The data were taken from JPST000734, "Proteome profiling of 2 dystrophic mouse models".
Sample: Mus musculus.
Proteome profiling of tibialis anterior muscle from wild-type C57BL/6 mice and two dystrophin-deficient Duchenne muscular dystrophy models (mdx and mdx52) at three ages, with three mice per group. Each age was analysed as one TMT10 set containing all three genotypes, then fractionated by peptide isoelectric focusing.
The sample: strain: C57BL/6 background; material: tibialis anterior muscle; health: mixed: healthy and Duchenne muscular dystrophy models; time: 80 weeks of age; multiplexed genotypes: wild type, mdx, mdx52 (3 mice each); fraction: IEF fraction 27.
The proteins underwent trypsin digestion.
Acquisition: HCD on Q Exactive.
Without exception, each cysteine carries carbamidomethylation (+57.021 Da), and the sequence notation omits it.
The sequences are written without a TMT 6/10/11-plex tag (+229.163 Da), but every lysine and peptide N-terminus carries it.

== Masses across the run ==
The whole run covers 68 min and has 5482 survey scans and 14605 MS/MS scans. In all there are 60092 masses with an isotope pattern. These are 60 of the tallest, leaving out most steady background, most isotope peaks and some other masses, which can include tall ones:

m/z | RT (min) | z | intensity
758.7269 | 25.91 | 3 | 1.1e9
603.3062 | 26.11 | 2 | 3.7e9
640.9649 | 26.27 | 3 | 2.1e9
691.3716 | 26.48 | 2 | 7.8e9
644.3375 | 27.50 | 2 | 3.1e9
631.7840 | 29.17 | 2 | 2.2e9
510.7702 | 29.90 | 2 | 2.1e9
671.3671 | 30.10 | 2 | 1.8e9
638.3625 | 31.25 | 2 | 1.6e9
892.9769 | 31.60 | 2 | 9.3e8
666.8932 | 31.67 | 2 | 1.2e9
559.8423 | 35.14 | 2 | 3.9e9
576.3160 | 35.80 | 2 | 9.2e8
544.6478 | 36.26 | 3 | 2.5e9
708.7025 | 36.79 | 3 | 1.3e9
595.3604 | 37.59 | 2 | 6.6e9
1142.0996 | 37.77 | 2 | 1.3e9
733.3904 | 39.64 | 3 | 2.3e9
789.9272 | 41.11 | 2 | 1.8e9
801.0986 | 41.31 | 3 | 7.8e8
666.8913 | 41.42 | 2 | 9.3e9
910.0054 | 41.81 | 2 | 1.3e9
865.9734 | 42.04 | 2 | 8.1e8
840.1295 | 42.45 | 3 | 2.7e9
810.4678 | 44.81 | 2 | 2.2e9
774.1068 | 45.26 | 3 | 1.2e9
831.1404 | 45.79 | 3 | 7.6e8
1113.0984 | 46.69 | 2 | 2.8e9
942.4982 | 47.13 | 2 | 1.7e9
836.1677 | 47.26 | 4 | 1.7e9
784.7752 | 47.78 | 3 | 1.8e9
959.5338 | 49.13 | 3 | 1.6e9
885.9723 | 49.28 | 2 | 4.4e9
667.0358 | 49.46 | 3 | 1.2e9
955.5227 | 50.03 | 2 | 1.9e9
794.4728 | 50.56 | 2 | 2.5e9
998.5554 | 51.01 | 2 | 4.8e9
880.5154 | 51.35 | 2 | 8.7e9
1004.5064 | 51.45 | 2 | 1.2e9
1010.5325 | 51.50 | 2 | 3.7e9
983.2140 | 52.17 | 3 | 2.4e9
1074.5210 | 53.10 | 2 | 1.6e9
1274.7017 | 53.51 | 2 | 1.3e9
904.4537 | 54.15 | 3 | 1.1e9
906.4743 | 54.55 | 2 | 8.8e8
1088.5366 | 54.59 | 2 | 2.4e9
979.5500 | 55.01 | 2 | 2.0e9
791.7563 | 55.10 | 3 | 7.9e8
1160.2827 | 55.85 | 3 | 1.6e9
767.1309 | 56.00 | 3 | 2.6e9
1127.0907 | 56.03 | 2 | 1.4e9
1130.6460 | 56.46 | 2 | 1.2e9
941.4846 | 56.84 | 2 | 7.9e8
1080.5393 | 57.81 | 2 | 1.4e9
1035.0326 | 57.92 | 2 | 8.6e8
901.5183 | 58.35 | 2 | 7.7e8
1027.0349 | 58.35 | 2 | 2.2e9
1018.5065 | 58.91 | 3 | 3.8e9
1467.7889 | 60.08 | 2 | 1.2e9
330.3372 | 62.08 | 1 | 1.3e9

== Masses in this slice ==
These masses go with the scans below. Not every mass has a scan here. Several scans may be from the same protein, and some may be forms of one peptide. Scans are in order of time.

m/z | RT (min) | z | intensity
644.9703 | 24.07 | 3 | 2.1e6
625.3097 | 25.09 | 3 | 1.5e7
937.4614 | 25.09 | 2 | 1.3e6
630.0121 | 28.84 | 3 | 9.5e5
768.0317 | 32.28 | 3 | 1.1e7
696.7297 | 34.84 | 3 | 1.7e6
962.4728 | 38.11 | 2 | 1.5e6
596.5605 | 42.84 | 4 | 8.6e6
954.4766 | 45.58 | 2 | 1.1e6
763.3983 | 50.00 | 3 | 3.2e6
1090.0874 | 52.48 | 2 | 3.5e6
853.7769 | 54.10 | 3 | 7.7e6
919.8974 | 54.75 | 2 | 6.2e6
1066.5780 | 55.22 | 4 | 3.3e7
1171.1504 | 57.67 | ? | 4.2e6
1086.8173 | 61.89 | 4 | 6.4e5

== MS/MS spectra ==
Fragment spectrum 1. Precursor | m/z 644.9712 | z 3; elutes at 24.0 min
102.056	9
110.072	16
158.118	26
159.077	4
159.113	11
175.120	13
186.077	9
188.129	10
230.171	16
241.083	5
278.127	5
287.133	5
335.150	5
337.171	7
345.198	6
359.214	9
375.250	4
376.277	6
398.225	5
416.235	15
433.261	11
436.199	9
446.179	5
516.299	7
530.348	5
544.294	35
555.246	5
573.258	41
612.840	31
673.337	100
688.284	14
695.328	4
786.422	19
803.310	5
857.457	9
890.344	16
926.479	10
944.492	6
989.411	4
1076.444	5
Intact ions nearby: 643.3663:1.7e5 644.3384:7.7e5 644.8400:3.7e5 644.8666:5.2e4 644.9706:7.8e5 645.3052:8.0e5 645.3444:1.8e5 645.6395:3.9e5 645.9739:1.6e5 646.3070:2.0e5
Assigned peaks:
ion	m/z
b(4)	673.337
y(4)	573.258
b(3)	544.294
b(5)	786.422
y(7)	890.344
immonium H	110.072
tag ion	230.171
b(2)	416.235
y(5)	688.284
y(1)	175.120
b(7)-H2O	926.479
y(3)	436.199
b(6)	857.457
immonium E	102.056
b(1)	359.214
a(3)	516.299
b(7)	944.492
b(2)-H2O	398.225
y(2)	335.150
y(9)	1076.444
y(6)	803.310
y(4)-H2O	555.246
y(4)(2+)	287.133
y(4)-H2O(2+)	278.127
y(8)	989.411
internal AS	159.077
Assignment: EGQELASVSDDHTCR
Conf.: confident, 99%
Other possibilities: n/a
Protein: Nucleoporin Nup37 (Nup37, Q9CWU9)

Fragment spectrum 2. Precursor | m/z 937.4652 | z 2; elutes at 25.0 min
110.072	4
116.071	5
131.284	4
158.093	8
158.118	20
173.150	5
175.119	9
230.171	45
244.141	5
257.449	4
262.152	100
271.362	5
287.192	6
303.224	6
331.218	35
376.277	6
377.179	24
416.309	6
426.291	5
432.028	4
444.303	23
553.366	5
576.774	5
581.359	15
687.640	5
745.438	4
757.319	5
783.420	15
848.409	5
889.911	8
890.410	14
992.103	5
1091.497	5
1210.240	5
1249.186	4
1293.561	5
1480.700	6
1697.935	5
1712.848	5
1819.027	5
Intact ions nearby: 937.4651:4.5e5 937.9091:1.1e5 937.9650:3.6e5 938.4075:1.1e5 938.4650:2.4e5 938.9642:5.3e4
Assigned peaks:
ion	m/z
y(2)	262.152
tag ion	230.171
b(1)	331.218
y(3)	377.179
b(2)	444.303
b(5)	783.420
b(3)	581.359
y(1)	175.119
y(1)-NH3	158.093
a(1)	303.224
a(2)	416.309
y(8)	848.409
b(9)-H2O(2+)	576.774
y(10)	1091.497
y(12)	1293.561
a(3)	553.366
y(2)-H2O	244.141
b(2)-H2O	426.291
immonium H	110.072
Assignment: TLHSDNEGSVIDDSR
Conf.: confident, 99%
Other possibilities: n/a
Protein: AH receptor-interacting protein (Aip, O08915)

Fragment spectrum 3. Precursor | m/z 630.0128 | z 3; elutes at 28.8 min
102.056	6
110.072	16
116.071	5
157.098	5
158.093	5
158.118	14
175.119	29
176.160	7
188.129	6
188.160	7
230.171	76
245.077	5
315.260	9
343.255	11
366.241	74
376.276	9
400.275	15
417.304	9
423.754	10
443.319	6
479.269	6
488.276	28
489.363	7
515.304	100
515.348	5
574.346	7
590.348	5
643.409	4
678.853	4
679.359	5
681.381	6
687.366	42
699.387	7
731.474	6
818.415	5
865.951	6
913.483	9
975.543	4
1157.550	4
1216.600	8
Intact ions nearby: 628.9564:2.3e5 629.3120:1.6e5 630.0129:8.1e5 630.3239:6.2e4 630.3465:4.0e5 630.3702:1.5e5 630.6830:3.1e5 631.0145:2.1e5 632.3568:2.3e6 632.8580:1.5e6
Assigned peaks:
ion	m/z
b(3)	515.304
tag ion	230.171
y(4)(2+)	366.241
y(10)(2+)	687.366
y(1)	175.119
y(6)(2+)	488.276
b(2)	400.275
b(1)	343.255
y(5)(2+)	423.754
a(1)	315.260
b(7)	913.483
b(5)	699.387
immonium E	102.056
b(5)-H2O	681.381
y(4)	731.474
y(6)-H2O(2+)	479.269
y(2)-NH3	515.348
internal DE	245.077
y(1)-NH3	158.093
y(10)-NH3(2+)+i	679.359
y(6)	975.543
b(9)	1157.550
y(3)-NH3	643.409
y(10)-NH3(2+)	678.853
Assignment: IGDPSVDEDAQKR
Conf.: confident, 99%
Other possibilities: n/a
Protein: Nesprin-3 (Syne3, Q4FZC9)

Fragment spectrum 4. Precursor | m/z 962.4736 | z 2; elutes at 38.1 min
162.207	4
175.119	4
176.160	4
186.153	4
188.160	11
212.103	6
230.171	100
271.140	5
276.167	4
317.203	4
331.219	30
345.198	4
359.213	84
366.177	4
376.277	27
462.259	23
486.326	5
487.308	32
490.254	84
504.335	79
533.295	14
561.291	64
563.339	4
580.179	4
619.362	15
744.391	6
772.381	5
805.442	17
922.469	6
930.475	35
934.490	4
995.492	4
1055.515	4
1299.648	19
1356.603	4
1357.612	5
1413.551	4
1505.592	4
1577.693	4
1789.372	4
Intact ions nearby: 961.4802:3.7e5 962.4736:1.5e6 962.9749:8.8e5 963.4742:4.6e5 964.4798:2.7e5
Assigned peaks:
ion	m/z
tag ion	230.171
b(2)	490.254
b(1)	359.213
y(2)	504.335
b(3)	561.291
prec-CH4SO(2+)	930.475
y(2)-NH3	487.308
a(1)	331.219
y(1)	376.277
a(2)	462.259
y(9)-CH4SO	1299.648
y(4)	805.442
y(3)	619.362
a(3)	533.295
internal PN	212.103
a(5)	744.391
b(5)	772.381
b(10)-CH4SO+i	1357.612
y(2)-H2O	486.326
y(5)	934.490
b(10)-CH4SO	1356.603
Assignment: EMAPNM[Oxidation]AEWDQK
Conf.: confident, 99%
Other possibilities: n/a
Protein: Isobutyryl-CoA dehydrogenase, mitochondrial (Acad8, Q9D7B6)

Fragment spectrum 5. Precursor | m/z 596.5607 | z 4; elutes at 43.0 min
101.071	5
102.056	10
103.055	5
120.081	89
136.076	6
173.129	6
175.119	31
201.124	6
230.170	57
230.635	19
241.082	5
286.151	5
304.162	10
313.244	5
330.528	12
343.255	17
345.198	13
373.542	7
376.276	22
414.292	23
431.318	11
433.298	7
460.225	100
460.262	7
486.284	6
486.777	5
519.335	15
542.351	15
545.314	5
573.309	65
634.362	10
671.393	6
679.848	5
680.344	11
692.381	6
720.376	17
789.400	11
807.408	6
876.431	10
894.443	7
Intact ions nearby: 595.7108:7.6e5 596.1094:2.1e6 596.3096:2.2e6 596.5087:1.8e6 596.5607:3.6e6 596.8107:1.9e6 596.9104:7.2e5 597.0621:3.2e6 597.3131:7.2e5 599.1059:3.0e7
Assigned peaks:
ion	m/z
b(2)	460.225
immonium F	120.081
b(3)	573.309
tag ion	230.170
y(1)	175.119
y(3)(2+)	230.635
b(4)	720.376
b(1)	345.198
y(6)(3+)	330.528
b(5)-H2O	789.400
y(15)(3+)	680.344
y(2)	304.162
b(6)-H2O	876.431
immonium E	102.056
y(3)	460.262
b(6)	894.443
y(7)(3+)	373.542
internal SL-CO	173.129
b(5)	807.408
y(6)-H2O(2+)	486.284
a(4)	692.381
internal SL	201.124
a(3)	545.314
y(2)-H2O	286.151
y(6)-NH3(2+)	486.777
y(9)-H2O(2+)	679.848
Assignment: DDIFSSLEEEGKDRER
Conf.: confident, 99%
Other possibilities: n/a
Protein: Emerin (Emd, O08579)

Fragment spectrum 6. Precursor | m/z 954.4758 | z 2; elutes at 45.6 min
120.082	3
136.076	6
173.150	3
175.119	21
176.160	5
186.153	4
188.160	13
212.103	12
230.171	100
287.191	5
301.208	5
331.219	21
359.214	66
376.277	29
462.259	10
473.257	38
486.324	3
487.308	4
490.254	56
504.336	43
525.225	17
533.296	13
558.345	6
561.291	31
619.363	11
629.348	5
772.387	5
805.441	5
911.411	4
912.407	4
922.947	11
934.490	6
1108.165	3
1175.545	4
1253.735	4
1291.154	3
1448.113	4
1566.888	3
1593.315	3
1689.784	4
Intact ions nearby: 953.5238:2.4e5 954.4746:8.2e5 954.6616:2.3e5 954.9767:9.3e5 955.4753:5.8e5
Against scan 4, this peptide measures about 16.00 Da lighter. Recurring here: scan 4's b(2), b(3), b(5), y(1), y(2), y(3), y(4) and y(5).
Assigned peaks:
ion	m/z
tag ion	230.171
b(1)	359.214
b(2)	490.254
y(2)	504.336
b(3)	561.291
y(1)	376.277
a(1)	331.219
a(3)	533.296
internal PN	212.103
y(3)	619.363
a(2)	462.259
y(5)	934.490
b(5)	772.387
y(4)	805.441
y(2)-NH3	487.308
y(2)-H2O	486.324
Assignment: EMAPNMAEWDQK
Conf.: confident, 99%
Other possibilities: n/a
Protein: Isobutyryl-CoA dehydrogenase, mitochondrial (Acad8, Q9D7B6)

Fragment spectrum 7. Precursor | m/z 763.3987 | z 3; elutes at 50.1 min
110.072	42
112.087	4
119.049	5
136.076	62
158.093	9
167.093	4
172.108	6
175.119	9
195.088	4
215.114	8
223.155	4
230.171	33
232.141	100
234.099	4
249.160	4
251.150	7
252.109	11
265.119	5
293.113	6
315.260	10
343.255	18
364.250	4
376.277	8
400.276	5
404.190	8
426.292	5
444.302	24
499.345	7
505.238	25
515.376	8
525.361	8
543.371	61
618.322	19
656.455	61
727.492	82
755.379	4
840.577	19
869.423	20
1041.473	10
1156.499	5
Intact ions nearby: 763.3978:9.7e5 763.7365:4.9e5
Assigned peaks:
ion	m/z
y(2)	232.141
b(5)	727.492
immonium Y	136.076
b(4)	656.455
b(3)	543.371
immonium H	110.072
tag ion	230.171
y(5)	505.238
b(2)	444.302
y(9)	869.423
b(6)	840.577
y(6)	618.322
b(1)	343.255
internal GGH	252.109
a(1)	315.260
y(11)	1041.473
y(1)-NH3	158.093
y(1)	175.119
b(3)-H2O	525.361
y(4)	404.190
a(3)	515.376
y(2)-NH3	215.114
internal HL	251.150
internal YE	293.113
internal YE-CO	265.119
y(12)	1156.499
b(2)-H2O	426.292
y(7)	755.379
immonium R-NH3	112.087
internal HL-CO	223.155
internal GH	195.088
internal GH-CO	167.093
Assignment: ITVIAIYEDGDGGHLTGN[Deamidated]GR
Conf.: confident, 99%
Other possibilities: n/a
Protein: Collagen alpha-1(XII) chain (Col12a1, Q60847)

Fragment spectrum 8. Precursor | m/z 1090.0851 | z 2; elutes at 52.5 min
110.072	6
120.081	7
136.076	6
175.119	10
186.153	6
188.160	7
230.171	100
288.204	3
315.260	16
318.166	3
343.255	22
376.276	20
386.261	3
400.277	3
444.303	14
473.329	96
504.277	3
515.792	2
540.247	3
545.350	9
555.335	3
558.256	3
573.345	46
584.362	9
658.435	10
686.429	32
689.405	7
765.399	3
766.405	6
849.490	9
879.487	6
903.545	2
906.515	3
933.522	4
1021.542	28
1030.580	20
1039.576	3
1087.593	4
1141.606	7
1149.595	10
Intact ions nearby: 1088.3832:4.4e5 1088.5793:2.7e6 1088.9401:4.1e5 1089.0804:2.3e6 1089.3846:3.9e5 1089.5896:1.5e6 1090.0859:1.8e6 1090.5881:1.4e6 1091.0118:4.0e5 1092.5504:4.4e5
Assigned peaks:
ion	m/z
tag ion	230.171
y(2)	473.329
b(3)	573.345
b(4)	686.429
b(7)	1021.542
b(1)	343.255
y(7)	1030.580
y(1)	376.276
a(1)	315.260
b(2)	444.303
a(4)	658.435
b(8)	1149.595
b(5)	849.490
a(3)	545.350
y(3)-H2O	584.362
y(4)	689.405
y(8)-NH3	1141.606
immonium F	120.081
immonium Y	136.076
y(6)	933.522
b(3)-H2O	555.335
internal PPFSE	558.256
b(6)	906.515
y(7)(2+)	515.792
Assignment: LTELYGDQPPFSEPK
Conf.: fairly confident, 90%
Other possibilities: n/a
Protein: Ubiquitin conjugation factor E4 B (Ube4b, Q9ES00)

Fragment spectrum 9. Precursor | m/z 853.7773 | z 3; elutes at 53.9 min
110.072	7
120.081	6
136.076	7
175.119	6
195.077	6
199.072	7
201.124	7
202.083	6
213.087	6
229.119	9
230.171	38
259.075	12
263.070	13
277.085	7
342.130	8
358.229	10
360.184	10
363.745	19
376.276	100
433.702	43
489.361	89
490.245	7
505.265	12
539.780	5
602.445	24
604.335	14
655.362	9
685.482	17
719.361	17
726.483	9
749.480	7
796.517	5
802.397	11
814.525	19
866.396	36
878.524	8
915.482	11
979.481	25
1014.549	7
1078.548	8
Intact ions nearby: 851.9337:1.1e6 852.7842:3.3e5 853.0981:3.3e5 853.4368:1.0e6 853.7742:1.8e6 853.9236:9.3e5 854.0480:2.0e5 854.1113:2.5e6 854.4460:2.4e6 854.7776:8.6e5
Assigned peaks:
ion	m/z
y(1)	376.276
y(2)	489.361
tag ion	230.171
b(5)	866.396
b(6)	979.481
y(3)	602.445
y(5)-CH4SO	814.525
y(4)-CH4SO	685.482
internal EM[Oxidation]-H2O	259.075
b(1)	358.229
internal VE	229.119
y(5)	878.524
b(7)	1078.548
y(4)	749.480
internal EM[Oxidation]	277.085
internal VE-CO	201.124
internal SN	202.083
Assignment: QM[Dioxidation]VDMLVESSSNVEM[Oxidation]ILK
Conf.: tentative, 55%
Other possibilities: QMVDM[Dioxidation]LVESSSNVEM[Oxidation]ILK - doubtful, 30%
Protein: Ryanodine receptor 1 (Ryr1, E9PZQ0)

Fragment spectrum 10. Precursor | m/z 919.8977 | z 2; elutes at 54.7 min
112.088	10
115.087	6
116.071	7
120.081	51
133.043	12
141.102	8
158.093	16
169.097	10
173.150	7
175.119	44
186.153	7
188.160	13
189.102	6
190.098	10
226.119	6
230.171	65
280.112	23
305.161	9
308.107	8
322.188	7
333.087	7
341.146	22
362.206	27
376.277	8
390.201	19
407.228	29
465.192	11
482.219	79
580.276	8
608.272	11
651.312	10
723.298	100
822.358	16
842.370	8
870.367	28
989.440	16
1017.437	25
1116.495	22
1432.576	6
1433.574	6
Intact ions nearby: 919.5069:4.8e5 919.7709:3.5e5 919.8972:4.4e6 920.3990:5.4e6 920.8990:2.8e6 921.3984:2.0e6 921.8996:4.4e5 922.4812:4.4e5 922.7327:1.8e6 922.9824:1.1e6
Assigned peaks:
ion	m/z
b(3)	723.298
y(3)	482.219
tag ion	230.171
immonium F	120.081
y(1)	175.119
b(4)	870.367
a(1)	362.206
b(5)	1017.437
internal CF-CO	280.112
y(9)	1116.495
internal PAGD	341.146
b(1)	390.201
y(7)	822.358
a(5)	989.440
y(1)-NH3	158.093
immonium C(cam)	133.043
y(3)-NH3	465.192
b(2)	608.272
internal PA	169.097
immonium R-NH3	112.088
y(2)-NH3	305.161
a(2)	580.276
internal PA-CO	141.102
a(4)	842.370
internal CF	308.107
y(2)	322.188
internal GDC	333.087
internal PAG	226.119
y(11)-NH3+i	1433.574
y(11)-NH3	1432.576
Assignment: CW[Dioxidation]DFFPAGDCFR
Conf.: fairly confident, 90%
Other possibilities: n/a
Protein: Ryanodine receptor 1 (Ryr1, E9PZQ0) (or a close relative)

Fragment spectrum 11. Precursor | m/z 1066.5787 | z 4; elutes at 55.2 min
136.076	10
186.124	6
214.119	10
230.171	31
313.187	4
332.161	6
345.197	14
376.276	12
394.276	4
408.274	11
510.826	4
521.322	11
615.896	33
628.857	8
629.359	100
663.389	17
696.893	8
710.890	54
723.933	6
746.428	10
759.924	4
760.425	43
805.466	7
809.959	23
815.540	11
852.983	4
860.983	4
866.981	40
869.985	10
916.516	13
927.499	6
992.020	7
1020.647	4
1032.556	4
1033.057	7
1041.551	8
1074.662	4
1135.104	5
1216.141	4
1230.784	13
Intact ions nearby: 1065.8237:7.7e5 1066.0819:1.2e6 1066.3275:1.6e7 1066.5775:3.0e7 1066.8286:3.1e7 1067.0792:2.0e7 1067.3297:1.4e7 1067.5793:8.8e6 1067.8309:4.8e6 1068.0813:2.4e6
Assigned peaks:
ion	m/z
b(7)(2+)	629.359
b(8)(2+)	710.890
b(9)(2+)	760.425
b(11)(2+)	866.981
y(7)(2+)	615.896
tag ion	230.171
b(10)(2+)	809.959
y(4)	663.389
b(1)	345.197
y(7)	1230.784
b(12)(2+)	916.516
y(1)	376.276
b(3)	815.540
b(5)(2+)	521.322
b(3)(2+)	408.274
internal VN	214.119
immonium Y	136.076
y(11)(2+)	869.985
y(13)(2+)	992.020
b(14)-NH3(2+)	1033.057
y(10)(2+)	805.466
y(9)(2+)	723.933
y(12)(2+)	927.499
internal VN-CO	186.124
b(14)-H2O(2+)	1032.556
y(17)(2+)	1216.141
y(5)(2+)	510.826
y(11)-H2O(2+)	860.983
internal VVN	313.187
y(5)	1020.647
Assignment: DLKPETDYVVNVYSVVEDEYSEPLKGTEK isolated at M+1
Conf.: confident, 99%
Other possibilities: n/a
Protein: Collagen alpha-1(XII) chain (Col12a1, Q60847)

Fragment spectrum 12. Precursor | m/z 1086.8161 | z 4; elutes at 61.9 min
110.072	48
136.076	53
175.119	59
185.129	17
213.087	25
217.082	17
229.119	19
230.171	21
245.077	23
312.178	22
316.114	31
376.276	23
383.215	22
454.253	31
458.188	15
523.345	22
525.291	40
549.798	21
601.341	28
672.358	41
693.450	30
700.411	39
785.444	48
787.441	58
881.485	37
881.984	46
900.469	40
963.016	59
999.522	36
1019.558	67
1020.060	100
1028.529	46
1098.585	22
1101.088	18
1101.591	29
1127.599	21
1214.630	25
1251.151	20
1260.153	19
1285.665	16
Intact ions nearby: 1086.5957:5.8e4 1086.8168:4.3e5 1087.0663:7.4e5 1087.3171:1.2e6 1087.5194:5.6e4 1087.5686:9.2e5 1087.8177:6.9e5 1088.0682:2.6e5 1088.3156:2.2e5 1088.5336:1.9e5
Assigned peaks:
ion	m/z
b(16)(2+)+i	1020.060
b(16)(2+)	1019.558
y(1)	175.119
b(15)(2+)	963.016
b(5)	787.441
immonium Y	136.076
y(7)	785.444
immonium H	110.072
y(9)	1028.529
b(14)(2+)+i	881.984
y(6)	672.358
y(5)	525.291
y(8)	900.469
b(4)	700.411
b(14)(2+)	881.485
b(7)	999.522
internal DEA	316.114
y(4)	454.253
b(17)(2+)+i	1101.591
b(3)	601.341
y(11)	1214.630
internal PD	213.087
internal DE	245.077
y(2)	312.178
y(3)	383.215
b(8)	1098.585
tag ion	230.171
y(10)	1127.599
internal EV	229.119
b(17)(2+)	1101.088
internal SE	217.082
internal IA	185.129
y(12)	1285.665
Assignment: LEEVSPDVVSQVLHYLYTSEIALDEASVQDLFAAAHR
Conf.: confident, 99%
Other possibilities: n/a
Protein: Kelch-like protein 40 (Klhl40, Q9D783)

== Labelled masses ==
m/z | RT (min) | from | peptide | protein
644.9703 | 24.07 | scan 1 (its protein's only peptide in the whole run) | EGQELASVSDDHTCR | Nup37 (rests on one peptide)
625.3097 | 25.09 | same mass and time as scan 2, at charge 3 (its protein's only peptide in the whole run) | TLHSDNEGSVIDDSR | Aip (rests on one peptide)
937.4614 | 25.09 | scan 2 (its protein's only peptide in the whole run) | TLHSDNEGSVIDDSR | Aip (rests on one peptide)
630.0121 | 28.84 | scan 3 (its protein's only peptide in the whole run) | IGDPSVDEDAQKR | Syne3 (rests on one peptide)
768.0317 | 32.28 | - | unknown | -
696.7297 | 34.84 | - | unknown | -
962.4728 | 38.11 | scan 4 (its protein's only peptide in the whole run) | EMAPNM[Oxidation]AEWDQK | Acad8 (rests on one peptide)
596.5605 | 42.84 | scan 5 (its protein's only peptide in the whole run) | DDIFSSLEEEGKDRER | Emd (rests on one peptide)
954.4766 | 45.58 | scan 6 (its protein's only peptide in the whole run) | EMAPNMAEWDQK | Acad8 (rests on one peptide)
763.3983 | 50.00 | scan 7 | ITVIAIYEDGDGGHLTGN[Deamidated]GR | Col12a1
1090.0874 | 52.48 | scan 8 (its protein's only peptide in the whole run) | LTELYGDQPPFSEPK | Ube4b (rests on one peptide)
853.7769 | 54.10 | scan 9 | QM[Dioxidation]VDMLVESSSNVEM[Oxidation]ILK (site uncertain) | Ryr1
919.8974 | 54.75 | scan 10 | CW[Dioxidation]DFFPAGDCFR | Ryr1 (or a close relative)
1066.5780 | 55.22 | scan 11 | DLKPETDYVVNVYSVVEDEYSEPLKGTEK isolated at M+1 | Col12a1
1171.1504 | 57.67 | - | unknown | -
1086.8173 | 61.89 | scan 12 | LEEVSPDVVSQVLHYLYTSEIALDEASVQDLFAAAHR | Klhl40

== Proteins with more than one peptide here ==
- Scans 7 and 11: 2 peptides of Collagen alpha-1(XII) chain (Col12a1, Q60847). These scans cover residues 1443-1471 and 2095-2114 of its 3120 residues.
- Scans 9 and 10: 2 peptides of Ryanodine receptor 1 (Ryr1, E9PZQ0). These scans cover residues 4046-4063 and 5016-5027 of its 5035 residues. 1 of the peptides could also come from a close relative.